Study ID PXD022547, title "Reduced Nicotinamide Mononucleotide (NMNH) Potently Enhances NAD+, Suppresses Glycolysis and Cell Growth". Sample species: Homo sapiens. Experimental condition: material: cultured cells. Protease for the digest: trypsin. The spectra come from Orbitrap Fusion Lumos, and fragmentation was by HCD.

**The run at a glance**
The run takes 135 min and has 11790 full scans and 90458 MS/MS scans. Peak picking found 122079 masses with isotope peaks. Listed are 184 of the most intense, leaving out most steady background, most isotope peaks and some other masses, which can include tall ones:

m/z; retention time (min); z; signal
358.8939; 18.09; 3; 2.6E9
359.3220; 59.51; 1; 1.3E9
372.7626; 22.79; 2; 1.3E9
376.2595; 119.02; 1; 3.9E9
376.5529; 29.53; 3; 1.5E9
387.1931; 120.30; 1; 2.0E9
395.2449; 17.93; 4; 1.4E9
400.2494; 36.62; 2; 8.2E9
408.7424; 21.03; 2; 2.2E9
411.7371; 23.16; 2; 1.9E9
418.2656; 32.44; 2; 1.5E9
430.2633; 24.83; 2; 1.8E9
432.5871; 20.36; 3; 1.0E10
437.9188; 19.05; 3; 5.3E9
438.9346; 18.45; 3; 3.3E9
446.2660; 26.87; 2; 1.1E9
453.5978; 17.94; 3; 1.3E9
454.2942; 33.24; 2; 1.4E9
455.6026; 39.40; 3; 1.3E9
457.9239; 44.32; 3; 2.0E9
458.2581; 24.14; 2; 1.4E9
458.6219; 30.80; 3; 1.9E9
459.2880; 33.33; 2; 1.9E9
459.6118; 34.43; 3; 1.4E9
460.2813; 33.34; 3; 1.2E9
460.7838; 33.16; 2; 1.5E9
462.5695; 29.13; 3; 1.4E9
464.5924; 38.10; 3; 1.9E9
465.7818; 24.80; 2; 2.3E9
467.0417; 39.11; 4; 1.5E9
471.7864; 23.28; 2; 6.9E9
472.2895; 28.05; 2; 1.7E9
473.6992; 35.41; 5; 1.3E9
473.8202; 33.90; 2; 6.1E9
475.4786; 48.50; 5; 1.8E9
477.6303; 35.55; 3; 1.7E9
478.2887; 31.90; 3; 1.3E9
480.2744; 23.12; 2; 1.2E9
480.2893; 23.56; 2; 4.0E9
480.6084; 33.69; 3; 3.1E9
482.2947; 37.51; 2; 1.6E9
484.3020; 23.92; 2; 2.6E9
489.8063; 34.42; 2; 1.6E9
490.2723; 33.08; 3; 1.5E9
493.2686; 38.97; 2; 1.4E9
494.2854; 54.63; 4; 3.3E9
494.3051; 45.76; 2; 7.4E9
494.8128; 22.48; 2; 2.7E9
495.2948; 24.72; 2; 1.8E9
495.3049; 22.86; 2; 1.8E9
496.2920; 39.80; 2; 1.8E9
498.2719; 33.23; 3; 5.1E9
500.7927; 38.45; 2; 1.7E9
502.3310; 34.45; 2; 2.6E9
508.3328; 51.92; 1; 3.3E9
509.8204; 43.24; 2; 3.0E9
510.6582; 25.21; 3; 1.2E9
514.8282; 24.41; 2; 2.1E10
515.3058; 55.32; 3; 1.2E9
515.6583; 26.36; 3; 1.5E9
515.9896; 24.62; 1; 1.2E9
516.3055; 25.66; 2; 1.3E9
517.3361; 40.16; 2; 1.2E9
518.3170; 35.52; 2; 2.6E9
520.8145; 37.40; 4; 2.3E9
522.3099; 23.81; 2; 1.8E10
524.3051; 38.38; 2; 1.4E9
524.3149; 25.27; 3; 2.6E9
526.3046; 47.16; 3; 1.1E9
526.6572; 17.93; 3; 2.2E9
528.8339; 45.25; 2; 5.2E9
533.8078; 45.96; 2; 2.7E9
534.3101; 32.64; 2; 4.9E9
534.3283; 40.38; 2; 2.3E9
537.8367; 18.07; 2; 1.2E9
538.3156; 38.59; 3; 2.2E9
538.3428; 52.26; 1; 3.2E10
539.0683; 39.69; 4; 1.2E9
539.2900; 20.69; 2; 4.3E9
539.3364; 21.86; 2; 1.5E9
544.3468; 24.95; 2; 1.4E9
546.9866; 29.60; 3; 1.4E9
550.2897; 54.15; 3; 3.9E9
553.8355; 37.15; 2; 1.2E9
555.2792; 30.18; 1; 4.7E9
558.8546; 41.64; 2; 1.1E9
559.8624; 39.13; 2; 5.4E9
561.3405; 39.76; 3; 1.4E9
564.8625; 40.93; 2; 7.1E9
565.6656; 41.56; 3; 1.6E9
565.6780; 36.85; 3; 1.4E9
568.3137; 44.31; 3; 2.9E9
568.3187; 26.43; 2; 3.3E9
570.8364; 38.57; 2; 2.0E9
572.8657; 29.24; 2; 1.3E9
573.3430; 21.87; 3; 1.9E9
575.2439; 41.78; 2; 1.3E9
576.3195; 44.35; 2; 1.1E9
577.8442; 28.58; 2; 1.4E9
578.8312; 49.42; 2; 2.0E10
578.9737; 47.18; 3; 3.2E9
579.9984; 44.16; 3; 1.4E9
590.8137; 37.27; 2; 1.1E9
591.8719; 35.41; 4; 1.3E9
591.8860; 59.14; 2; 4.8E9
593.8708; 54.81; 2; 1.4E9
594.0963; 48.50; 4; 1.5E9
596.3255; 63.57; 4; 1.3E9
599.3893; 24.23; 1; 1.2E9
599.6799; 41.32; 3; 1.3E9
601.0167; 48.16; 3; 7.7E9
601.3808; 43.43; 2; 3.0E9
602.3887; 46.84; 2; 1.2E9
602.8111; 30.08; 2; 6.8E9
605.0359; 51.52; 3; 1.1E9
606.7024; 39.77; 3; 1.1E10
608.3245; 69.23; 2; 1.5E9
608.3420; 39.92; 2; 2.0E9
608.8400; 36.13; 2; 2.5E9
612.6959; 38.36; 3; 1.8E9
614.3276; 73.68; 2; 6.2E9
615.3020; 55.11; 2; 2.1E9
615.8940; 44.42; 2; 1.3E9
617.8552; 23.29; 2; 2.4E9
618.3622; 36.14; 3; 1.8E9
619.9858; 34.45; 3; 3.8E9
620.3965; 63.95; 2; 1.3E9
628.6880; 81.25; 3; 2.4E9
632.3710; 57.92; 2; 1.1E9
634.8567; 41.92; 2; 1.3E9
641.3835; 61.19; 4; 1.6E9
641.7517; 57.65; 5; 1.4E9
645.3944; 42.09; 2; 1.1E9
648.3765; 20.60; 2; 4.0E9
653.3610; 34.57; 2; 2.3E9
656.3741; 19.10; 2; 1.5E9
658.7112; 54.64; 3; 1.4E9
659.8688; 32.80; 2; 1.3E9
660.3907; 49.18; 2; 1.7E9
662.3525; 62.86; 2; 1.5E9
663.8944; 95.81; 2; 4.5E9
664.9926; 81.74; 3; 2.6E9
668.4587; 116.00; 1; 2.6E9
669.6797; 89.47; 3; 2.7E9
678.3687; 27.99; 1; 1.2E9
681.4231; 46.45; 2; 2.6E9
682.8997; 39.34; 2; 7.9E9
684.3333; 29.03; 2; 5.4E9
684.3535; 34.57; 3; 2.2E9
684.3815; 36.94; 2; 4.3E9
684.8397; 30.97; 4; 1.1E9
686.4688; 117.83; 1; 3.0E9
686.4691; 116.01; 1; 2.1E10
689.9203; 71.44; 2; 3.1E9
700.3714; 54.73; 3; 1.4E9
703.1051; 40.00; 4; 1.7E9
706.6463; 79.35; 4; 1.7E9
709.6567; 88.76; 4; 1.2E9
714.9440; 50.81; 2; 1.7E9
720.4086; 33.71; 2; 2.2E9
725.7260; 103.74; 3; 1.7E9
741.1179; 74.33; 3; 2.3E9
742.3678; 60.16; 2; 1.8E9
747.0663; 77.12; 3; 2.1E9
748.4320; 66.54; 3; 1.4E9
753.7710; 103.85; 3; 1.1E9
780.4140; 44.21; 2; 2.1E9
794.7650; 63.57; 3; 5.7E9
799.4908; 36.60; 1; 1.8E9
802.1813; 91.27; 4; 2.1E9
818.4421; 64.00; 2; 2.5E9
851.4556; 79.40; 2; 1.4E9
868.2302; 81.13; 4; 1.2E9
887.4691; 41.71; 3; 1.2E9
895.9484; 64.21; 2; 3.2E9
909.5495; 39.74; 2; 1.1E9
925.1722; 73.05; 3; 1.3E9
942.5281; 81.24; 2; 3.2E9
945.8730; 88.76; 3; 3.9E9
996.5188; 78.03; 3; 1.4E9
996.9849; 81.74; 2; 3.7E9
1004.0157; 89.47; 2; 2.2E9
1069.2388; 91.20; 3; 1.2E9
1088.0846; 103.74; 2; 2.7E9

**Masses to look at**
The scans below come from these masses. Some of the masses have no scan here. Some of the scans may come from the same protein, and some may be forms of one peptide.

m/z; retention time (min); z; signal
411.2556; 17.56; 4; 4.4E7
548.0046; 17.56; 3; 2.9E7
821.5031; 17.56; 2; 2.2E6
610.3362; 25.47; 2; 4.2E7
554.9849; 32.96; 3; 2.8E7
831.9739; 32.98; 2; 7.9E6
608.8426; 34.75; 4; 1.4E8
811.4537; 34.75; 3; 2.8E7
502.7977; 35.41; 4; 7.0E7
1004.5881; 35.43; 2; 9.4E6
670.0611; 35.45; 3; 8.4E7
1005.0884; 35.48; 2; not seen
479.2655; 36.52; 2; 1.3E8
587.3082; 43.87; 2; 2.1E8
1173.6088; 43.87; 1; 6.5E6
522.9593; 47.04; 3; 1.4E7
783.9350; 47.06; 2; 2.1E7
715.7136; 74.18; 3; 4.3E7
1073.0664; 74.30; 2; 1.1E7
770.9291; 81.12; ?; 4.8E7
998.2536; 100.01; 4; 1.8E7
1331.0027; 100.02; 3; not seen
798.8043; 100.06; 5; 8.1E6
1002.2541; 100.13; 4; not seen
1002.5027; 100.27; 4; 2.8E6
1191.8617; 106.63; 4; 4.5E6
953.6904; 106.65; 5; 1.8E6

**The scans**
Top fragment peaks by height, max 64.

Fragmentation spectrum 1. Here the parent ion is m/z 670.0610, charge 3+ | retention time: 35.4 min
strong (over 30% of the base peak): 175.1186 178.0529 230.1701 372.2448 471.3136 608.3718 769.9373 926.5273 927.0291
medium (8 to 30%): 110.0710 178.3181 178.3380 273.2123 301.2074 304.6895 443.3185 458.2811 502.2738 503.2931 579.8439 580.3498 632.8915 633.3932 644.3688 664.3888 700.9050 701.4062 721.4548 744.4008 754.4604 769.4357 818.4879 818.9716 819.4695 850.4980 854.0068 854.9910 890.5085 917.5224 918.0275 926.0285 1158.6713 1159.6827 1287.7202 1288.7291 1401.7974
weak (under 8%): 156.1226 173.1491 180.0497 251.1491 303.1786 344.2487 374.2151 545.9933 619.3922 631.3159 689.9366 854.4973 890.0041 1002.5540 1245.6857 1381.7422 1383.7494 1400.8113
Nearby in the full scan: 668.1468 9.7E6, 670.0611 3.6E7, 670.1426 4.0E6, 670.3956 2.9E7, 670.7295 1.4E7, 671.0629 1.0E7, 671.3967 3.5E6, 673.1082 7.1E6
Top hit: [TMT6plex]-AAVHLEGK[TMT6plex]IEQAQR
ID confidence: near certain
Source protein: Vinculin (VCL, P18206)
Fragment matches: 110.0710: Imm-H, 175.1186: y1, 230.1701: cleaved tag, 251.1491: int. HL, 273.2123: a1, 301.2074: b1, 303.1786: y2, 304.6895: b4^2+, 344.2487: a2, 372.2448: b2, 374.2151: y3, 443.3185: a3, 471.3136: b3, 502.2738: y4, 579.8439: y8^2+, 580.3498: y8^2+ iso1, 608.3718: b4, 631.3159: y5, 632.8915: b8^2+, 644.3688: y9^2+, 664.3888: precursor-NH3^3+, 700.9050: y10^2+, 701.4062: y10^2+ iso1, 721.4548: b5, 744.4008: y6, 769.4357: y11^2+, 769.9373: y11^2+ iso1, 818.9716: y12^2+, 819.4695: y12^2+ iso1, 850.4980: b6, 854.4973: y13^2+, 1158.6713: y8, 1159.6827: y8 iso1, 1287.7202: y9, 1288.7291: y9 iso1, 1400.8113: y10

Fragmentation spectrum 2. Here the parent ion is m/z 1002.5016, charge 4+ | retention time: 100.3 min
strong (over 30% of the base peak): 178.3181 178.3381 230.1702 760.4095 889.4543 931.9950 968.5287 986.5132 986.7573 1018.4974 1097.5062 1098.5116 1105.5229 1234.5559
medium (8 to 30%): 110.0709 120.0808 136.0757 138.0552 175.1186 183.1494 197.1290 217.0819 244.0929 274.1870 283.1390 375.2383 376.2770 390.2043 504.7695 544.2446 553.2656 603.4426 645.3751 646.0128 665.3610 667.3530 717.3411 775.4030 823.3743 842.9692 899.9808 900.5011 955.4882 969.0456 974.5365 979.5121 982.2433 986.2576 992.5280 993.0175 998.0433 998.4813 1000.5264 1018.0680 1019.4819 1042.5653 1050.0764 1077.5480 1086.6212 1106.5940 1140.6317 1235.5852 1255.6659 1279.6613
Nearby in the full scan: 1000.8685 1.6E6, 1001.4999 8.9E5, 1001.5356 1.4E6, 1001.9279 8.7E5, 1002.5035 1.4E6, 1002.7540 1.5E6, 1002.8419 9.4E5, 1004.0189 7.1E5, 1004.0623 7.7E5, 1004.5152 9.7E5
Top hit: [TMT6plex]-TNISDEESEQATEMLVHNAQNLM[Oxidation]QSVK[TMT6plex]ETVR picked at isotope +1
ID confidence: very likely
Source protein: Vinculin (VCL, P18206)
Fragment matches: 110.0709: Imm-H, 175.1186: y1, 230.1702: cleaved tag, 274.1870: y2, 375.2383: y3, 645.3751: b4, 667.3530: y15^3+, 760.4095: b5, 889.4543: b6, 931.9950: y14^2+, 968.5287: y15-CH4SO^2+, 986.2576: precursor-CH4SO^4+, 986.5132: precursor-CH4SO^4+ iso1, 986.7573: precursor-CH4SO^4+ iso2, 1000.5264: y15^2+, 1018.0680: y16-CH4SO^2+, 1018.4974: b7, 1050.0764: y16^2+, 1105.5229: b8, 1106.5940: y17^2+, 1234.5559: b9

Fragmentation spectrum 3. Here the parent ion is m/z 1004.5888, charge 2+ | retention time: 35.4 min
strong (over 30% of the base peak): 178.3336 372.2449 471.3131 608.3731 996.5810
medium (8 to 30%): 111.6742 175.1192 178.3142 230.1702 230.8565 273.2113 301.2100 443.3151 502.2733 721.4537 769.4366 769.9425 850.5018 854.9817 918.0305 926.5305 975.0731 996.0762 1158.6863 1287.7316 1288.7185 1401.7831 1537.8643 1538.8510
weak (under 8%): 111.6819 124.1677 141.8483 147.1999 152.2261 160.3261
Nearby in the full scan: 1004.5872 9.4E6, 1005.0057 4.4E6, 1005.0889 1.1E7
The same neutral mass as scan 1, at another charge and at about the same time. Recurring here: that scan's b4, b5, b6, y1, y4, y8, y9 and y11^2+.
Top hit: [TMT6plex]-AAVHLEGK[TMT6plex]IEQAQR
ID confidence: near certain
Source protein: Vinculin (VCL, P18206)
Fragment matches: 175.1192: y1, 230.1702: cleaved tag, 273.2113: a1, 301.2100: b1, 372.2449: b2, 443.3151: a3, 471.3131: b3, 502.2733: y4, 608.3731: b4, 721.4537: b5, 769.4366: y11^2+, 769.9425: y11^2+ iso1, 850.5018: b6, 996.0762: precursor-NH3^2+, 1158.6863: y8, 1287.7316: y9, 1537.8643: y11

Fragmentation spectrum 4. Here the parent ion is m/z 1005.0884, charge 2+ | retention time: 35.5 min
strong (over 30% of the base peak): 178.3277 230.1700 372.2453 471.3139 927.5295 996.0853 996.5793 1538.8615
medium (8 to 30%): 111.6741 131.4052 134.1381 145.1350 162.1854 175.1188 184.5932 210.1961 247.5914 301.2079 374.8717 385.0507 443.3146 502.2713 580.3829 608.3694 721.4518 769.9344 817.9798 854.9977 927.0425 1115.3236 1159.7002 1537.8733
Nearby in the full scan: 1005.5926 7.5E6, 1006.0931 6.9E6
Top hit: [TMT6plex]-AAVHLEGK[TMT6plex]IEQAQR picked at isotope +1
ID confidence: near certain
Source protein: Vinculin (VCL, P18206)
Fragment matches: 175.1188: y1, 230.1700: cleaved tag, 301.2079: b1, 372.2453: b2, 443.3146: a3, 471.3139: b3, 502.2713: y4, 608.3694: b4, 721.4518: b5, 817.9798: b11^2+, 996.0853: precursor-NH3^2+, 996.5793: precursor-NH3^2+ iso1, 1537.8733: y11

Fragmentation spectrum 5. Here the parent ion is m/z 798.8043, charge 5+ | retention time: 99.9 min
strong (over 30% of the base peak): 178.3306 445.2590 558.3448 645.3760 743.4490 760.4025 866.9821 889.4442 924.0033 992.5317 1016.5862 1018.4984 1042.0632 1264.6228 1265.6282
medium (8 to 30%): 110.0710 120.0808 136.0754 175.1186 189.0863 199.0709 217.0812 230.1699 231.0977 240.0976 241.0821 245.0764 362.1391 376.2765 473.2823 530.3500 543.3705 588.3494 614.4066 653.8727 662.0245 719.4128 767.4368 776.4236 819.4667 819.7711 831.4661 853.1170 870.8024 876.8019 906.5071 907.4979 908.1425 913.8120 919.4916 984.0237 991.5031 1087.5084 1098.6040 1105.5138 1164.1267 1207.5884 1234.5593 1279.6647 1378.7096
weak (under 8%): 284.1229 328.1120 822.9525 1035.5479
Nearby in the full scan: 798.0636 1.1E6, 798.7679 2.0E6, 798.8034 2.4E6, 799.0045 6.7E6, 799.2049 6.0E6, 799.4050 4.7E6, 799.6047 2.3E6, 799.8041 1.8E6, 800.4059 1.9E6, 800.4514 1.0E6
Top hit: [TMT6plex]-TNISDEESEQATEMLVHNAQNLMQSVK[TMT6plex]ETVR
ID confidence: near certain
Source protein: Vinculin (VCL, P18206)
Fragment matches: 110.0710: Imm-H, 175.1186: y1, 189.0863: int. ES-CO, 199.0709: int. ES-H2O, 217.0812: int. ES, 230.1699: cleaved tag, 231.0977: int. TE, 245.0764: int. DE, 362.1391: int. TEM, 445.2590: b2, 530.3500: a3, 558.3448: b3, 588.3494: y8^2+, 645.3760: b4, 653.8727: y9^2+, 662.0245: y15^3+, 760.4025: b5, 767.4368: y11^2+, 776.4236: y18^3+, 822.9525: y12-NH3^2+, 831.4661: y12^2+, 853.1170: y20^3+, 866.9821: y13^2+, 876.8019: y21^3+, 889.4442: b6, 919.4916: y22^3+, 924.0033: y14^2+, 984.0237: y15-NH3^2+, 991.5031: y24^3+, 992.5317: y15^2+, 1018.4984: b7, 1042.0632: y16^2+, 1087.5084: b8-H2O, 1098.6040: y17^2+, 1105.5138: b8, 1164.1267: y18^2+, 1234.5593: b9, 1378.7096: y22^2+

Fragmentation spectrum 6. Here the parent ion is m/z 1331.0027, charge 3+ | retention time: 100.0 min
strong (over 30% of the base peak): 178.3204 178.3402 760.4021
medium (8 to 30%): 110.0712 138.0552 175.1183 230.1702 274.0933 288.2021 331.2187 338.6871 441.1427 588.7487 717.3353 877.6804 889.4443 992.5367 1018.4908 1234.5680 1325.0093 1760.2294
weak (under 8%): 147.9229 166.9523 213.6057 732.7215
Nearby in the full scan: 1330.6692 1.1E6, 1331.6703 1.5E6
Top hit: [TMT6plex]-TNISDEESEQATEMLVHNAQNLMQSVK[TMT6plex]ETVR picked at isotope +1
ID confidence: toss-up
Source protein: Vinculin (VCL, P18206), if the peptide is right
Fragment matches: 110.0712: Imm-H, 175.1183: y1, 230.1702: cleaved tag, 331.2187: b1, 760.4021: b5, 889.4443: b6, 992.5367: y15^2+, 1018.4908: b7, 1234.5680: b9, 1325.0093: precursor-NH3^3+

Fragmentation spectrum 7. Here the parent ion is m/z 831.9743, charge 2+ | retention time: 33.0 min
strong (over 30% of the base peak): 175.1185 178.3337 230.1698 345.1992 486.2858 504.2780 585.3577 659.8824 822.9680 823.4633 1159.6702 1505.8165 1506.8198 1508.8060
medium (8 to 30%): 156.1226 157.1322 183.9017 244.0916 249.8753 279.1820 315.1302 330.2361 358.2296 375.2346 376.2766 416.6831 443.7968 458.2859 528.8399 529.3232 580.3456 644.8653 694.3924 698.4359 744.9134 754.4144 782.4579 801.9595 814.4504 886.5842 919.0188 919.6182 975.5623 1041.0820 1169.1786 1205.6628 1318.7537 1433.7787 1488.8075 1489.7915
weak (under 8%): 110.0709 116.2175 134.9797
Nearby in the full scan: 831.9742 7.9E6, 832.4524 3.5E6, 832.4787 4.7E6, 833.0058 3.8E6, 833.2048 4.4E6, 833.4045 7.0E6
Top hit: [TMT6plex]-DIAK[TMT6plex]ASDEVTR
ID confidence: near certain
Source protein: Vinculin (VCL, P18206)
Fragment matches: 175.1185: y1, 230.1698: cleaved tag, 345.1992: b1, 375.2346: y3, 458.2859: b2, 504.2780: y4, 529.3232: b3, 580.3456: b7^2+, 644.8653: b8^2+, 659.8824: y10^2+, 694.3924: b9^2+, 744.9134: b10^2+, 822.9680: precursor-H2O^2+, 823.4633: precursor-NH3^2+, 886.5842: b4, 1159.6702: b7, 1205.6628: y9, 1318.7537: y10, 1488.8075: b10

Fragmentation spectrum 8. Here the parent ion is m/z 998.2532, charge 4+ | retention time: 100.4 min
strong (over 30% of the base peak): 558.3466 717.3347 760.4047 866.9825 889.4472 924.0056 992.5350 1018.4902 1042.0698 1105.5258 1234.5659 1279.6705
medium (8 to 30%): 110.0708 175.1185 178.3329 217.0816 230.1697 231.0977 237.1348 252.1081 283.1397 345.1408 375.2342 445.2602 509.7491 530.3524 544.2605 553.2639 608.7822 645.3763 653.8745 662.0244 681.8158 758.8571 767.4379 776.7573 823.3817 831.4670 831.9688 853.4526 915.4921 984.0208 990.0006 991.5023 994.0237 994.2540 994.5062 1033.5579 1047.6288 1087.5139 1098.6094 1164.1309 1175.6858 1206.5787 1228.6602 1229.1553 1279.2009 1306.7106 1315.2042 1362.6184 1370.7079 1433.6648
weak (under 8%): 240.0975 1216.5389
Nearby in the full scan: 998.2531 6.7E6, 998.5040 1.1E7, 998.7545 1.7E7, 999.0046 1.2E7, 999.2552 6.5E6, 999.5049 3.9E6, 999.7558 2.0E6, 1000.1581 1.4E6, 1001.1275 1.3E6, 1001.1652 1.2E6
The same neutral mass as scan 5, in a different charge state and at about the same time. Recurring here: scan 5's y13^2+, y14^2+, y15^2+, y15^3+, y16^2+, y17^2+, y18^2+ and y24^3+.
Top hit: [TMT6plex]-TNISDEESEQATEMLVHNAQNLMQSVK[TMT6plex]ETVR
ID confidence: near certain
Source protein: Vinculin (VCL, P18206)
Fragment matches: 110.0708: Imm-H, 175.1185: y1, 217.0816: int. ES, 230.1697: cleaved tag, 231.0977: int. TE, 237.1348: int. VH, 252.1081: int. HN, 345.1408: int. SEQ, 375.2342: y3, 445.2602: b2, 530.3524: a3, 558.3466: b3, 645.3763: b4, 653.8745: y9^2+, 662.0244: y15^3+, 760.4047: b5, 767.4379: y11^2+, 831.4670: y12^2+, 831.9688: y12^2+ iso1, 866.9825: y13^2+, 889.4472: b6, 915.4921: y14-NH3^2+, 924.0056: y14^2+, 984.0208: y15-NH3^2+, 991.5023: y24^3+, 992.5350: y15^2+, 1018.4902: b7, 1033.5579: y16-NH3^2+, 1042.0698: y16^2+, 1047.6288: y7, 1087.5139: b8-H2O, 1098.6094: y17^2+, 1105.5258: b8, 1164.1309: y18^2+, 1175.6858: y8, 1216.5389: b9-H2O, 1228.6602: y19^2+, 1229.1553: y19^2+ iso1, 1234.5659: b9, 1362.6184: b10, 1433.6648: b11

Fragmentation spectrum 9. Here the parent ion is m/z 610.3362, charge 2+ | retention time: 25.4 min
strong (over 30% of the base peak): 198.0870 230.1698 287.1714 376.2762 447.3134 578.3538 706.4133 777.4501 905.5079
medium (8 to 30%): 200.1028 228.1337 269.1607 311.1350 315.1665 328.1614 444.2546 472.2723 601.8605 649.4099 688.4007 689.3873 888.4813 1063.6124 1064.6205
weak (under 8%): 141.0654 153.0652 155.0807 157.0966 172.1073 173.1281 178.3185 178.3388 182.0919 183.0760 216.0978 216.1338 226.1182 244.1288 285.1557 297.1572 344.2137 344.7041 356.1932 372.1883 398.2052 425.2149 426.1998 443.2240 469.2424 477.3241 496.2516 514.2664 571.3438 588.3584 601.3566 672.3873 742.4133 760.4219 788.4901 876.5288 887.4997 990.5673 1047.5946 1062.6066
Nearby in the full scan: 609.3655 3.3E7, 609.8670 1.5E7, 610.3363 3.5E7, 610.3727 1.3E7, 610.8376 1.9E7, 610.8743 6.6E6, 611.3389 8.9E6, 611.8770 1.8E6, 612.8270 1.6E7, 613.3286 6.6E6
Top hit: ASGVQAQMAK[TMT6plex]
ID confidence: near certain
Source protein: RNA-binding motif, single-stranded-interacting protein 1 (RBMS1, P29558) (or a close relative)
Fragment matches: 141.0654: b2-H2O, 157.0966: int. GV, 172.1073: int. QA-CO, 198.0870: b3-H2O, 200.1028: int. QA, 216.0978: b3, 226.1182: int. SGV-H2O, 228.1337: int. VQ, 230.1698: cleaved tag, 244.1288: int. SGV, 285.1557: int. GVQ, 287.1714: a4, 297.1572: b4-H2O, 315.1665: b4, 328.1614: int. QAQ, 356.1932: int. GVQA, 372.1883: int. SGVQ, 376.2762: y1, 425.2149: b5-H2O, 426.1998: b5-NH3, 443.2240: b5, 447.3134: y2, 496.2516: b6-H2O, 514.2664: b6, 578.3538: y3, 688.4007: y4-H2O, 689.3873: y4-NH3, 706.4133: y4, 760.4219: y5-NH3, 777.4501: y5, 888.4813: y6-NH3, 905.5079: y6

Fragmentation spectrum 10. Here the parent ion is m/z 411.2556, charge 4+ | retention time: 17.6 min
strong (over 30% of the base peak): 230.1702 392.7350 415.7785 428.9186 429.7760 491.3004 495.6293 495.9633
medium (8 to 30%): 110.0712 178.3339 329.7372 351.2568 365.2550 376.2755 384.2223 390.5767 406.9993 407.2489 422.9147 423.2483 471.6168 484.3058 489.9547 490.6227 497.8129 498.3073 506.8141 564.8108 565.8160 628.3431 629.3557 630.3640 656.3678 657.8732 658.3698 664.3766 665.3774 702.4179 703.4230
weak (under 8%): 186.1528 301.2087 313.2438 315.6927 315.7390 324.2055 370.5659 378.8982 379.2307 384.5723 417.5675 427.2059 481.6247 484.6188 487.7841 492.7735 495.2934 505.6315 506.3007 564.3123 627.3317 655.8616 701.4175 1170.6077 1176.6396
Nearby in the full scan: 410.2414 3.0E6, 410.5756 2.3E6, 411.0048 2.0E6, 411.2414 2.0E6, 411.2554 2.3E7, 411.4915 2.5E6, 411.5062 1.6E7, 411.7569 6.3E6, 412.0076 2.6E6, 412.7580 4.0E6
Top hit: [TMT6plex]-AK[TMT6plex]AEHRDK[TMT6plex]
ID confidence: near certain
Source protein: Calpastatin (CAST, P20810)
Fragment matches: 110.0712: Imm-H, 230.1702: cleaved tag, 301.2087: b1, 315.6927: y3-NH3^2+, 324.2055: y3^2+, 329.7372: b2^2+, 365.2550: b3^2+, 376.2755: y1, 384.2223: y4-NH3^2+, 384.5723: b6^3+, 392.7350: y4^2+, 406.9993: precursor-NH3^4+, 407.2489: precursor-NH3^4+ iso1, 422.9147: b7^3+, 423.2483: b7^3+ iso1, 429.7760: b4^2+, 491.3004: y2, 492.7735: y6^2+, 498.3073: b5^2+

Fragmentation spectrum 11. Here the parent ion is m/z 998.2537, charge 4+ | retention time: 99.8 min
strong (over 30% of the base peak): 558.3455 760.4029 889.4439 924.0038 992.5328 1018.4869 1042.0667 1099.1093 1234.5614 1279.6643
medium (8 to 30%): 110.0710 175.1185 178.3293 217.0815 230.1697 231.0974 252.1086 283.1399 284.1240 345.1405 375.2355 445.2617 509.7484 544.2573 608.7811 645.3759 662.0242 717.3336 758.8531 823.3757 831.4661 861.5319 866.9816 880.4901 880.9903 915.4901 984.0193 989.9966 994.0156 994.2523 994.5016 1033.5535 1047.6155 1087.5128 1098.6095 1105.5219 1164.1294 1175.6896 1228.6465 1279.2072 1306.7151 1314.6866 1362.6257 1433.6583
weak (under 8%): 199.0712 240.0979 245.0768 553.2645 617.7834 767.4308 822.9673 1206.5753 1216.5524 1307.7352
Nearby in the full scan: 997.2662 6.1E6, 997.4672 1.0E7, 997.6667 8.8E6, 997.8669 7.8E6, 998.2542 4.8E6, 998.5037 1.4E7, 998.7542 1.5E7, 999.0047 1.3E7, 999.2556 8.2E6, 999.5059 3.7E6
The same neutral mass as scan 5, in a different charge state and at about the same time. The peaks in common include scan 5's y12^2+, y13^2+, y14^2+, y15^2+, y15^3+, y16^2+, y17^2+ and y18^2+.
Top hit: [TMT6plex]-TNISDEESEQATEMLVHNAQNLMQSVK[TMT6plex]ETVR
ID confidence: near certain
Source protein: Vinculin (VCL, P18206)
Fragment matches: 110.0710: Imm-H, 175.1185: y1, 199.0712: int. ES-H2O, 217.0815: int. ES, 230.1697: cleaved tag, 231.0974: int. TE, 245.0768: int. DE, 252.1086: int. HN, 345.1405: int. SEQ, 375.2355: y3, 445.2617: b2, 558.3455: b3, 645.3759: b4, 662.0242: y15^3+, 760.4029: b5, 767.4308: y11^2+, 831.4661: y12^2+, 861.5319: y5, 866.9816: y13^2+, 889.4439: b6, 915.4901: y14-NH3^2+, 924.0038: y14^2+, 984.0193: y15-NH3^2+, 992.5328: y15^2+, 1018.4869: b7, 1033.5535: y16-NH3^2+, 1042.0667: y16^2+, 1087.5128: b8-H2O, 1098.6095: y17^2+, 1099.1093: y17^2+ iso1, 1105.5219: b8, 1164.1294: y18^2+, 1175.6896: y8, 1206.5753: a9, 1216.5524: b9-H2O, 1228.6465: y19^2+, 1234.5614: b9, 1314.6866: y21^2+, 1362.6257: b10, 1433.6583: b11

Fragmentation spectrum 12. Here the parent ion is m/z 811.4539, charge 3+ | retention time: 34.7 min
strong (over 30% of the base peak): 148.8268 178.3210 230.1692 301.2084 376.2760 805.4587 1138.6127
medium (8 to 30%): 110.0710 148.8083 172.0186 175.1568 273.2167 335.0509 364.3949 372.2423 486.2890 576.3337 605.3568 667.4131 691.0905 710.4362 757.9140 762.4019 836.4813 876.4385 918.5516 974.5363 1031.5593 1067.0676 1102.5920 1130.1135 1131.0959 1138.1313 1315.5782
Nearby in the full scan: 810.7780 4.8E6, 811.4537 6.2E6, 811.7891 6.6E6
Top hit: [TMT6plex]-AANFENHSGK[TMT6plex]LGATAEK[TMT6plex]
ID confidence: near certain
Source protein: Vinculin (VCL, P18206)
Fragment matches: 110.0710: Imm-H, 230.1692: cleaved tag, 273.2167: a1, 301.2084: b1, 372.2423: b2, 376.2760: y1, 486.2890: b3, 710.4362: y10^2+, 757.9140: b10^2+, 762.4019: b5, 805.4587: y6, 876.4385: b6, 918.5516: y7

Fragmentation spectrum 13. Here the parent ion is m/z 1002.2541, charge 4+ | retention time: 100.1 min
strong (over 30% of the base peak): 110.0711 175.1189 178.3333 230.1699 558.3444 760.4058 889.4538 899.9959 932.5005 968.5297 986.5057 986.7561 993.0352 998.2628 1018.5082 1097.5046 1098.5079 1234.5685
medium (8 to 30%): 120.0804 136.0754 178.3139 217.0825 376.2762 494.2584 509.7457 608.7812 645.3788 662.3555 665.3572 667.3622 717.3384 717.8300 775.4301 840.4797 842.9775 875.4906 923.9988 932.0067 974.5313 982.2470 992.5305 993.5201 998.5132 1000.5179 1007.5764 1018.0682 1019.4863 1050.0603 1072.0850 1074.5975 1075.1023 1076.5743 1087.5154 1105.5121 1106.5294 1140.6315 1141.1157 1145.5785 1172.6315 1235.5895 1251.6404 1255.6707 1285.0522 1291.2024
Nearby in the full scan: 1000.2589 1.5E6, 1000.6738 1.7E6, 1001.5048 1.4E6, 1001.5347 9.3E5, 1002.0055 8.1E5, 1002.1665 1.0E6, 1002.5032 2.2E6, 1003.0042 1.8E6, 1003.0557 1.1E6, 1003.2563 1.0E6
Compared with scan 11, the neutral mass is about 16.00 Da heavier. Shared peaks include scan 11's b3, b4, b5, b6, b7, b8, b9 and y1. Shifted by that mass, divided by the ion's charge: that scan's y11^2+ to 775.4301, y14^2+ to 932.0067, y15^2+ to 1000.5179, y15^3+ to 667.3622, y16^2+ to 1050.0603.
Top hit: [TMT6plex]-TNISDEESEQATEMLVHNAQNLM[Oxidation]QSVK[TMT6plex]ETVR
ID confidence: very likely
Other contenders: [TMT6plex]-TNISDEESEQATEM[Oxidation]LVHNAQNLMQSVK[TMT6plex]ETVR (long shot)
Source protein: Vinculin (VCL, P18206)
Fragment matches (top candidate): 110.0711: Imm-H, 175.1189: y1, 230.1699: cleaved tag, 558.3444: b3, 645.3788: b4, 667.3622: y15^3+, 760.4058: b5, 775.4301: y11^2+, 889.4538: b6, 932.0067: y14^2+, 932.5005: y14^2+ iso1, 968.5297: y15-CH4SO^2+, 1000.5179: y15^2+, 1018.0682: y16-CH4SO^2+, 1018.5082: b7, 1050.0603: y16^2+, 1087.5154: b8-H2O, 1105.5121: b8, 1234.5685: b9

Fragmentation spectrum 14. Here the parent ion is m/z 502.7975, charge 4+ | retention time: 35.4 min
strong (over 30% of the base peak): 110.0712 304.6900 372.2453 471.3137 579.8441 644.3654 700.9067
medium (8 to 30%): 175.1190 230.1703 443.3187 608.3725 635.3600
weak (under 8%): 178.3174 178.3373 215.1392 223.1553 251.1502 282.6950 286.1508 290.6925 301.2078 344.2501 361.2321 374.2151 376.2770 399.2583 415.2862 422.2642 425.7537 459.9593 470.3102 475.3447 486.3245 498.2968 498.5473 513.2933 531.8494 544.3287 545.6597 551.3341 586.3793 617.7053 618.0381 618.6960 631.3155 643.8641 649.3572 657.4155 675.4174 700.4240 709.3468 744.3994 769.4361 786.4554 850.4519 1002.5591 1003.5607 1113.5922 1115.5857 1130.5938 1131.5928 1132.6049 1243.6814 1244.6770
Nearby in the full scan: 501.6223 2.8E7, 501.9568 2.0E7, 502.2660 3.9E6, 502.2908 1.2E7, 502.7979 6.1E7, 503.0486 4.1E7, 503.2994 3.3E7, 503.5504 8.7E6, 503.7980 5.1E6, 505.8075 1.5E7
Same neutral mass as scan 1, at another charge and at about the same time. Recurring here: that scan's y1, y3, y5, y6, y8^2+, y9^2+, y10^2+ and y11^2+.
Top hit: [TMT6plex]-AAVHLEGK[TMT6plex]IEQAQR
ID confidence: near certain
Source protein: Vinculin (VCL, P18206)
Fragment matches: 110.0712: Imm-H, 175.1190: y1, 223.1553: int. HL-CO, 230.1703: cleaved tag, 251.1502: int. HL, 286.1508: y2-NH3, 301.2078: b1, 304.6900: b4^2+, 344.2501: a2, 361.2321: b5^2+, 372.2453: b2, 374.2151: y3, 415.2862: int. GK[TMT6plex], 422.2642: b8^3+, 425.7537: b6^2+, 443.3187: a3, 459.9593: b9^3+, 471.3137: b3, 498.2968: precursor-H2O^4+, 498.5473: precursor-NH3^4+, 513.2933: y11^3+, 544.3287: int. EGK[TMT6plex], 545.6597: b11^3+, 551.3341: y7^2+, 579.8441: y8^2+, 608.3725: b4, 631.3155: y5, 635.3600: y9-H2O^2+, 644.3654: y9^2+, 657.4155: int. LEGK[TMT6plex], 700.9067: y10^2+, 744.3994: y6, 769.4361: y11^2+

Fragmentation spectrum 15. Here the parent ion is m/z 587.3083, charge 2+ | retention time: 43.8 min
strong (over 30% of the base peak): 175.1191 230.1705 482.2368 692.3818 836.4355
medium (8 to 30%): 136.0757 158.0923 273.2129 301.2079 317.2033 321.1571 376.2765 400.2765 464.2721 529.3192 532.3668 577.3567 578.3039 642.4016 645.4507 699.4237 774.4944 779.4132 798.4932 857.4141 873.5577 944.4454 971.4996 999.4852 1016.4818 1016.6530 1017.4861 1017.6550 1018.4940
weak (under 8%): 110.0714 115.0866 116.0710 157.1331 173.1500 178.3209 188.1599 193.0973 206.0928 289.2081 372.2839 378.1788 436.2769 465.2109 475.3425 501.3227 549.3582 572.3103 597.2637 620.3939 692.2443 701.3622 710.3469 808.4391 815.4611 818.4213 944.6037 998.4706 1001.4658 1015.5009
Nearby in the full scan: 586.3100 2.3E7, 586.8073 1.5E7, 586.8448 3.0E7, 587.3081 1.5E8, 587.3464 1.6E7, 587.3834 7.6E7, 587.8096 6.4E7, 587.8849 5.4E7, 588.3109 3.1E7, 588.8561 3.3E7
Top hit: [TMT6plex]-SFLDSGYR
ID confidence: near certain
Source protein: Vinculin (VCL, P18206)
Fragment matches: 136.0757: Imm-Y, 158.0923: y1-NH3, 175.1191: y1, 230.1705: cleaved tag, 289.2081: a1, 317.2033: b1, 321.1571: y2-NH3, 378.1788: y3-NH3, 436.2769: a2, 464.2721: b2, 465.2109: y4-NH3, 482.2368: y4, 549.3582: a3, 577.3567: b3, 578.3039: precursor-H2O^2+, 597.2637: y5, 692.3818: b4, 710.3469: y6, 779.4132: b5, 808.4391: a6, 818.4213: b6-H2O, 836.4355: b6, 857.4141: y7
Further peaks fit a co-eluting peptide: [TMT6plex]-AVELGVK[TMT6plex] [z=2] - 376.2765: y1, 400.2765: b2, 475.3425: y2, 529.3192: b3, 532.3668: y3, 642.4016: b4, 645.4507: y4, 699.4237: b5, 774.4944: y5, 798.4932: b6, 873.5577: y6

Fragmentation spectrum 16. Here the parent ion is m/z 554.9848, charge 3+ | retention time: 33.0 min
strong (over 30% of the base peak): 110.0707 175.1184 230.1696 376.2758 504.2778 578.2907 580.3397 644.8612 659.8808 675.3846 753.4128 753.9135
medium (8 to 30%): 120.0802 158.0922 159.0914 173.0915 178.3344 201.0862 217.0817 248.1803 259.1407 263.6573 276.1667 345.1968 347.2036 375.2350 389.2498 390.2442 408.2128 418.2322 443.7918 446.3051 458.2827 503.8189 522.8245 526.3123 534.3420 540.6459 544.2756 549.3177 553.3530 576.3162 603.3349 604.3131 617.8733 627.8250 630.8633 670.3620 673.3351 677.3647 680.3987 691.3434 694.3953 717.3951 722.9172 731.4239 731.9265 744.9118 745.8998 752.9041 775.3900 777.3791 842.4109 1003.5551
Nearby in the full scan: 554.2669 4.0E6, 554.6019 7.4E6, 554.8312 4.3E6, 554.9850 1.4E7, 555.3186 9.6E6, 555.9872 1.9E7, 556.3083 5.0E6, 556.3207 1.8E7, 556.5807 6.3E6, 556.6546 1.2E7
Same neutral mass as scan 7, in a different charge state and at about the same time. Recurring here: scan 7's b7^2+, b8^2+, b9^2+, b10^2+, y1, y3, y4 and y10^2+.
Top hit: [TMT6plex]-DIAK[TMT6plex]ASDEVTR
ID confidence: near certain
Source protein: Vinculin (VCL, P18206)
Fragment matches: 158.0922: y1-NH3, 175.1184: y1, 230.1696: cleaved tag, 259.1407: y2-NH3, 276.1667: y2, 345.1968: b1, 375.2350: y3, 443.7918: b4^2+, 458.2827: b2, 504.2778: y4, 522.8245: b6^2+, 580.3397: b7^2+, 603.3349: y9^2+, 644.8612: b8^2+, 659.8808: y10^2+, 694.3953: b9^2+, 744.9118: b10^2+, 777.3791: y7

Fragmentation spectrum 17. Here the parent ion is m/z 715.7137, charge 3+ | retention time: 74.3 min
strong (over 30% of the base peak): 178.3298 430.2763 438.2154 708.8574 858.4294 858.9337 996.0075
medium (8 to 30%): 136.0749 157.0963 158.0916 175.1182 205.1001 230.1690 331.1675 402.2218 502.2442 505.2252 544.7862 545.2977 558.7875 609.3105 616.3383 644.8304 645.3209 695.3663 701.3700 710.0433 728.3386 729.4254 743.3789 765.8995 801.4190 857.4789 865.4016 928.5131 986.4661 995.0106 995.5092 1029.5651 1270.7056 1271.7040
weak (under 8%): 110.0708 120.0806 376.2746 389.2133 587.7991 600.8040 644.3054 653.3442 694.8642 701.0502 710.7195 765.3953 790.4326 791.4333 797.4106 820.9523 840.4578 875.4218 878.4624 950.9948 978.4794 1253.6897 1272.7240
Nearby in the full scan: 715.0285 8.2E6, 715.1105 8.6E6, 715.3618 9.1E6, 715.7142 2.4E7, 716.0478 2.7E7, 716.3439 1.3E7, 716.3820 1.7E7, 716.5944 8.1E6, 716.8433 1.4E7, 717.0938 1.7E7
Top hit: [TMT6plex]-C[Carbamidomethyl]DRVDQLTAQLADLAAR
ID confidence: near certain
Source protein: Vinculin (VCL, P18206)
Fragment matches: 158.0916: y1-NH3, 175.1182: y1, 230.1690: cleaved tag, 331.1675: b3^2+, 430.2763: y4, 438.2154: b5^2+, 502.2442: b6^2+, 505.2252: b2, 545.2977: y5, 558.7875: b7^2+, 600.8040: b8-NH3^2+, 609.3105: b8^2+, 616.3383: y6, 644.3054: b3-NH3, 644.8304: b9^2+, 708.8574: b10^2+, 710.0433: precursor-NH3^3+, 729.4254: y7, 743.3789: b4-NH3, 765.3953: b11^2+, 765.8995: b11^2+ iso1, 820.9523: y15^2+, 840.4578: y8-NH3, 857.4789: y8, 858.4294: b13^2+, 858.9337: b13^2+ iso1, 875.4218: b5, 878.4624: y16^2+, 928.5131: y9, 986.4661: b6-NH3, 1029.5651: y10, 1253.6897: y12-NH3, 1270.7056: y12, 1271.7040: y12 iso1

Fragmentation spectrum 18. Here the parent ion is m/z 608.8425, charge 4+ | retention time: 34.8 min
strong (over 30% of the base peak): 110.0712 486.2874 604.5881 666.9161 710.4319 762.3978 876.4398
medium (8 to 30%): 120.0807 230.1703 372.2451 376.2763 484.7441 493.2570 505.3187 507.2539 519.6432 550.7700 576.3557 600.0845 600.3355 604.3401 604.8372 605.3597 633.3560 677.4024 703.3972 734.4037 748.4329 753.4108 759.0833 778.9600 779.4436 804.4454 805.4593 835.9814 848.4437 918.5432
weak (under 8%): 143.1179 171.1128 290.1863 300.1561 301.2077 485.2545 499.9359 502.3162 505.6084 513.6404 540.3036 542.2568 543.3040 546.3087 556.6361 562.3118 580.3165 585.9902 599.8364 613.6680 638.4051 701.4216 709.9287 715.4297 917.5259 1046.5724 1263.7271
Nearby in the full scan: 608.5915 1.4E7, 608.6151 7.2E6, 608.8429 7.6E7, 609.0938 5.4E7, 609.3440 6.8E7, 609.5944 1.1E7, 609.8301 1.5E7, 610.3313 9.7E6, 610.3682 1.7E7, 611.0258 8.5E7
Same neutral mass as scan 12, at another charge and at about the same time. Recurring here: that scan's b2, b3, b5, b6, y1, y6, y7 and y10^2+.
Top hit: [TMT6plex]-AANFENHSGK[TMT6plex]LGATAEK[TMT6plex]
ID confidence: near certain
Source protein: Vinculin (VCL, P18206)
Fragment matches: 110.0712: Imm-H, 120.0807: Imm-F, 143.1179: int. LG-CO, 171.1128: int. LG, 230.1703: cleaved tag, 301.2077: b1, 372.2451: b2, 376.2763: y1, 486.2874: b3, 502.3162: int. SGK[TMT6plex], 505.3187: y2, 505.6084: b10^3+, 507.2539: b7^2+, 519.6432: y11^3+, 542.2568: b8-NH3^2+, 543.3040: b11^3+, 550.7700: b8^2+, 562.3118: b12^3+, 576.3557: y3, 585.9902: b13^3+, 604.3401: precursor-H2O^4+, 604.5881: precursor-NH3^4+, 604.8372: precursor-NH3^4+ iso1, 605.3597: a4, 633.3560: b4, 638.4051: y8^2+, 666.9161: y9^2+, 677.4024: y4, 701.4216: y10-H2O^2+, 710.4319: y10^2+, 734.4037: a5, 748.4329: y5, 762.3978: b5, 778.9600: y11^2+, 805.4593: y6, 835.9814: y12^2+, 848.4437: a6, 876.4398: b6, 918.5432: y7

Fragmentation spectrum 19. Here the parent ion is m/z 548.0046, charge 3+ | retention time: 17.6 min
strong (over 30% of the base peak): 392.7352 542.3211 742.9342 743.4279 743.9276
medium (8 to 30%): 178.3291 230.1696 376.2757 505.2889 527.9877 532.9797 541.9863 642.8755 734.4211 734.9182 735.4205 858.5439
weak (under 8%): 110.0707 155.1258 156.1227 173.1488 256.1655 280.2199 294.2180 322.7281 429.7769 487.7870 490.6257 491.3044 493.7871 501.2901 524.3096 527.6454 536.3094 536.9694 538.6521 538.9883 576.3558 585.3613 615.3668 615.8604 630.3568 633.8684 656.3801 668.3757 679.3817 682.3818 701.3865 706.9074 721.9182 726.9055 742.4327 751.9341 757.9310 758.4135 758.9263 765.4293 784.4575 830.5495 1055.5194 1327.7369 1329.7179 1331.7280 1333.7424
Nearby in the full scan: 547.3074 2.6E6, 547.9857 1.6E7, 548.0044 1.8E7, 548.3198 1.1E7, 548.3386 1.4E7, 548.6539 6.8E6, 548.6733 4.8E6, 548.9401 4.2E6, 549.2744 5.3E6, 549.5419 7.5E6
Same neutral mass as scan 10, in a different charge state and at about the same time. The peaks in common include scan 10's b4^2+, y1, y2 and y4^2+.
Top hit: [TMT6plex]-AK[TMT6plex]AEHRDK[TMT6plex]
ID confidence: very likely
Source protein: Calpastatin (CAST, P20810)
Fragment matches: 110.0707: Imm-H, 230.1696: cleaved tag, 376.2757: y1, 392.7352: y4^2+, 429.7769: b4^2+, 491.3044: y2, 576.3558: b6^2+, 633.8684: b7^2+, 784.4575: y4, 830.5495: a4, 858.5439: b4

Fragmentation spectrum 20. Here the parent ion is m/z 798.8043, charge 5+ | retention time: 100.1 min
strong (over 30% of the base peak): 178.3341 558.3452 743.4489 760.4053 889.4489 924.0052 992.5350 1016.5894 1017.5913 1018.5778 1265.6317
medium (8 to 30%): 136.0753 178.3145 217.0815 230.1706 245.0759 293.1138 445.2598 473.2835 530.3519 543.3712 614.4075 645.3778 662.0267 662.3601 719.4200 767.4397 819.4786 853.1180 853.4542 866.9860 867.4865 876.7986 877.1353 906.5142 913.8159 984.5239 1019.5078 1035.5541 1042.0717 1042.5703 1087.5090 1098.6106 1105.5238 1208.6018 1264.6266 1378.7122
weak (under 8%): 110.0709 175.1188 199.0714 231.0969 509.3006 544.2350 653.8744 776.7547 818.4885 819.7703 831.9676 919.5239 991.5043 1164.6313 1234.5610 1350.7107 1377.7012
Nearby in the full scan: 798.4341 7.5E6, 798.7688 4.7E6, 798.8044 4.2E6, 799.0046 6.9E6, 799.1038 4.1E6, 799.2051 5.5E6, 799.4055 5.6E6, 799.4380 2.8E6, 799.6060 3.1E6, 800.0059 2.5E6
The same precursor as scan 5 and at about the same time. Shared peaks include that scan's y15^2+, y15^3+, y16^2+, y17^2+, y20^3+, y21^3+, y22^2+ and y24^3+.
Top hit: [TMT6plex]-TNISDEESEQATEMLVHNAQNLMQSVK[TMT6plex]ETVR
ID confidence: near certain
Source protein: Vinculin (VCL, P18206)
Fragment matches: 110.0709: Imm-H, 175.1188: y1, 230.1706: cleaved tag, 445.2598: b2, 530.3519: a3, 558.3452: b3, 645.3778: b4, 653.8744: y9^2+, 662.0267: y15^3+, 662.3601: y15^3+ iso1, 760.4053: b5, 767.4397: y11^2+, 853.1180: y20^3+, 853.4542: y20^3+ iso1, 866.9860: y13^2+, 867.4865: y13^2+ iso1, 876.7986: y21^3+, 877.1353: y21^3+ iso1, 889.4489: b6, 924.0052: y14^2+, 991.5043: y24^3+, 992.5350: y15^2+, 1042.0717: y16^2+, 1042.5703: y16^2+ iso1, 1087.5090: b8-H2O, 1098.6106: y17^2+, 1105.5238: b8, 1234.5610: b9, 1378.7122: y22^2+

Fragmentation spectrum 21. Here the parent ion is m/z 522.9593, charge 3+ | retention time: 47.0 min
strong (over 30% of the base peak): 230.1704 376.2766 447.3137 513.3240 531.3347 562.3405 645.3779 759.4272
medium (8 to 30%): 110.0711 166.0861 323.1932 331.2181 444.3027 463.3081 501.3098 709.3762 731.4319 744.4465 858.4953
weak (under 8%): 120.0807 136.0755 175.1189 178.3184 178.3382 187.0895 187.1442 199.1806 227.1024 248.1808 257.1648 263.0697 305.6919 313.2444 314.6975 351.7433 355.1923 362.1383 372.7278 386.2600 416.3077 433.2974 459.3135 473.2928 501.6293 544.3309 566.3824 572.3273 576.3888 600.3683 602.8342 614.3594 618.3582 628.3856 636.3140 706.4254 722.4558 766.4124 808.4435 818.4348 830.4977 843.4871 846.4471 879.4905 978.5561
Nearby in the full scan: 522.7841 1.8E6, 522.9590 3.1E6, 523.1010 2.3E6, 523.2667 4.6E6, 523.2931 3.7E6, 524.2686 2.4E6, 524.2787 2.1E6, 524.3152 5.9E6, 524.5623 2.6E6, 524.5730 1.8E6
Top hit: [TMT6plex]-TISPMVM[Oxidation]DAK[TMT6plex]
ID confidence: near certain
Source protein: Vinculin (VCL, P18206)
Fragment matches: 230.1704: cleaved tag, 263.0697: int. M[Oxidation]D, 323.1932: y4-CH4SO^2+, 331.2181: b1, 355.1923: y4^2+, 362.1383: int. VM[Oxidation]D, 376.2766: y1, 416.3077: a2, 444.3027: b2, 447.3137: y2, 501.6293: precursor-CH4SO^3+, 513.3240: b3-H2O, 531.3347: b3, 544.3309: y3-H2O, 562.3405: y3, 628.3856: b4, 645.3779: y4-CH4SO, 709.3762: y4, 731.4319: a5, 744.4465: y5-CH4SO, 759.4272: b5, 808.4435: y5, 830.4977: a6, 858.4953: b6

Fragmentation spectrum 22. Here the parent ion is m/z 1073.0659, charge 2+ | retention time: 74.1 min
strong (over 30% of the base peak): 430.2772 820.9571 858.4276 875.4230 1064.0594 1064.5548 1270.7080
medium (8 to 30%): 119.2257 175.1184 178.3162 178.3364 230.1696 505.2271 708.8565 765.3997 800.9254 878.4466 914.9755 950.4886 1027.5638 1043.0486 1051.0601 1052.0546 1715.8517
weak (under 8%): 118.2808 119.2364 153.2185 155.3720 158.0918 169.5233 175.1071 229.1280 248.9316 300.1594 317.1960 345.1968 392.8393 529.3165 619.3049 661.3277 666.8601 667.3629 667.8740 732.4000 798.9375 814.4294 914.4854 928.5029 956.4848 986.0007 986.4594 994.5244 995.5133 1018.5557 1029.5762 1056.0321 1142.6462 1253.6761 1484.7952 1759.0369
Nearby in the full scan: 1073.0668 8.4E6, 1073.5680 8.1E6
Same neutral mass as scan 17, at another charge and at about the same time. The peaks in common include scan 17's b10^2+, b11^2+, b13^2+, y1, y4, y10, y12 and y15^2+.
Top hit: [TMT6plex]-C[Carbamidomethyl]DRVDQLTAQLADLAAR
ID confidence: near certain
Source protein: Vinculin (VCL, P18206)
Fragment matches: 158.0918: y1-NH3, 175.1184: y1, 229.1280: y2-NH3, 230.1696: cleaved tag, 317.1960: y3, 430.2772: y4, 505.2271: b2, 661.3277: b3, 708.8565: b10^2+, 765.3997: b11^2+, 800.9254: b12^2+, 820.9571: y15^2+, 858.4276: b13^2+, 875.4230: b5, 914.9755: b14^2+, 950.4886: b15^2+, 986.0007: b16^2+, 986.4594: b6-NH3, 1029.5762: y10, 1064.0594: precursor-H2O^2+, 1064.5548: precursor-NH3^2+, 1142.6462: y11, 1253.6761: y12-NH3, 1270.7080: y12, 1484.7952: y14, 1715.8517: b13

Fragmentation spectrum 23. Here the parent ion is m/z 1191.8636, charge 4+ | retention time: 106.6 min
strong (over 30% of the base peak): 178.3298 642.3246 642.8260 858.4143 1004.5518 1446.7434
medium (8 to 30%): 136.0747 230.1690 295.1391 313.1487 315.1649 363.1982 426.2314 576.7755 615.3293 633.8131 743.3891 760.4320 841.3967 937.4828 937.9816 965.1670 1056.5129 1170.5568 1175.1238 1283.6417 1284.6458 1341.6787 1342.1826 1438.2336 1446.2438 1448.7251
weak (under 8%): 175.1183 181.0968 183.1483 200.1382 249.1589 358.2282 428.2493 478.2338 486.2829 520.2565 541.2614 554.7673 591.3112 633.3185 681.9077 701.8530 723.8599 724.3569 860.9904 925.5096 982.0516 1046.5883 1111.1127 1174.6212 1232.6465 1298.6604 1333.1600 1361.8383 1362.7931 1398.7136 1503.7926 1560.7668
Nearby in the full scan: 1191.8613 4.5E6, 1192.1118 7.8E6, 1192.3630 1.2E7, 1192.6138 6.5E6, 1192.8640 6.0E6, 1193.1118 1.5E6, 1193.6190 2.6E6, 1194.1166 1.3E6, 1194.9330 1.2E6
Top hit: [TMT6plex]-QQEQDPTNLYISNLPLSMDEQELENMLK[TMT6plex]PFGQVISTR
ID confidence: very likely
Source protein: RNA-binding motif, single-stranded-interacting protein 1 (RBMS1, P29558)
Fragment matches: 136.0747: Imm-Y, 175.1183: y1, 230.1690: cleaved tag, 295.1391: int. PTN-H2O, 313.1487: int. PTN, 315.1649: int. ISN, 358.2282: b1, 363.1982: y3, 426.2314: int. PTNL, 428.2493: int. ISNL, 486.2829: b2, 615.3293: b3, 743.3891: b4, 760.4320: y7, 858.4143: b5, 1004.5518: y9, 1056.5129: b7, 1170.5568: b8, 1174.6212: y18^2+, 1175.1238: y18^2+ iso1, 1283.6417: b9, 1284.6458: b9 iso1, 1446.2438: y23^2+

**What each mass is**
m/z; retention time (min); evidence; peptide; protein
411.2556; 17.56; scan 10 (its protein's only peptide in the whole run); [TMT6plex]-AK[TMT6plex]AEHRDK[TMT6plex]; CAST (rests on one peptide)
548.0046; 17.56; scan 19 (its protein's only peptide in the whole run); [TMT6plex]-AK[TMT6plex]AEHRDK[TMT6plex]; CAST (rests on one peptide)
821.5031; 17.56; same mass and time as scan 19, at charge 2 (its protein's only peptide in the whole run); [TMT6plex]-AK[TMT6plex]AEHRDK[TMT6plex]; CAST (rests on one peptide)
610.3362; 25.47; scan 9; ASGVQAQMAK[TMT6plex]; RBMS1 (or a close relative)
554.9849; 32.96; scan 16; [TMT6plex]-DIAK[TMT6plex]ASDEVTR; VCL
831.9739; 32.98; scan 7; [TMT6plex]-DIAK[TMT6plex]ASDEVTR; VCL
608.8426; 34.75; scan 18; [TMT6plex]-AANFENHSGK[TMT6plex]LGATAEK[TMT6plex]; VCL
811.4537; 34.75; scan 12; [TMT6plex]-AANFENHSGK[TMT6plex]LGATAEK[TMT6plex]; VCL
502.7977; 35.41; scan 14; [TMT6plex]-AAVHLEGK[TMT6plex]IEQAQR; VCL
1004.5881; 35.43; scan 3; [TMT6plex]-AAVHLEGK[TMT6plex]IEQAQR; VCL
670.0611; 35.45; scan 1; [TMT6plex]-AAVHLEGK[TMT6plex]IEQAQR; VCL
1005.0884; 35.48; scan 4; [TMT6plex]-AAVHLEGK[TMT6plex]IEQAQR picked at isotope +1; VCL
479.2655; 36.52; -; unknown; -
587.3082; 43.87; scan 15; [TMT6plex]-SFLDSGYR; VCL
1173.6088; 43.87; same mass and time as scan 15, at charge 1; [TMT6plex]-SFLDSGYR; VCL
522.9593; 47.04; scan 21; [TMT6plex]-TISPMVM[Oxidation]DAK[TMT6plex]; VCL
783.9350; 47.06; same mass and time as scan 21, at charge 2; [TMT6plex]-TISPMVM[Oxidation]DAK[TMT6plex]; VCL
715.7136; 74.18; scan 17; [TMT6plex]-C[Carbamidomethyl]DRVDQLTAQLADLAAR; VCL
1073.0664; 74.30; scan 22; [TMT6plex]-C[Carbamidomethyl]DRVDQLTAQLADLAAR; VCL
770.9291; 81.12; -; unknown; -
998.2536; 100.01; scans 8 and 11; [TMT6plex]-TNISDEESEQATEMLVHNAQNLMQSVK[TMT6plex]ETVR; VCL
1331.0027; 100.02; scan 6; [TMT6plex]-TNISDEESEQATEMLVHNAQNLMQSVK[TMT6plex]ETVR picked at isotope +1 (uncertain); VCL, if the peptide is right
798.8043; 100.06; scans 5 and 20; [TMT6plex]-TNISDEESEQATEMLVHNAQNLMQSVK[TMT6plex]ETVR; VCL
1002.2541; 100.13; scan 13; [TMT6plex]-TNISDEESEQATEMLVHNAQNLM[Oxidation]QSVK[TMT6plex]ETVR (site uncertain); VCL
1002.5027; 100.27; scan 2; [TMT6plex]-TNISDEESEQATEMLVHNAQNLM[Oxidation]QSVK[TMT6plex]ETVR picked at isotope +1; VCL
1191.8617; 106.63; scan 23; [TMT6plex]-QQEQDPTNLYISNLPLSMDEQELENMLK[TMT6plex]PFGQVISTR; RBMS1
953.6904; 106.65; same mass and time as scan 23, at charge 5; [TMT6plex]-QQEQDPTNLYISNLPLSMDEQELENMLK[TMT6plex]PFGQVISTR; RBMS1

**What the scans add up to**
- Scans 1, 2, 3, 4, 5, 7, 8, 11, 12, 13, 14, 15, 16, 17, 18, 20, 21 and 22: 7 peptides of Vinculin (VCL, P18206). These scans cover residues 489-502, 545-561, 630-646, 793-802, 816-823, 1021-1031 and 1077-1107 of its 1134 residues. Scan 6 may belong here too.
- Scans 9 and 23: 2 peptides of RNA-binding motif, single-stranded-interacting protein 1 (RBMS1, P29558). These scans cover residues 125-171 of its 406 residues. 1 of the peptides could also come from a close relative.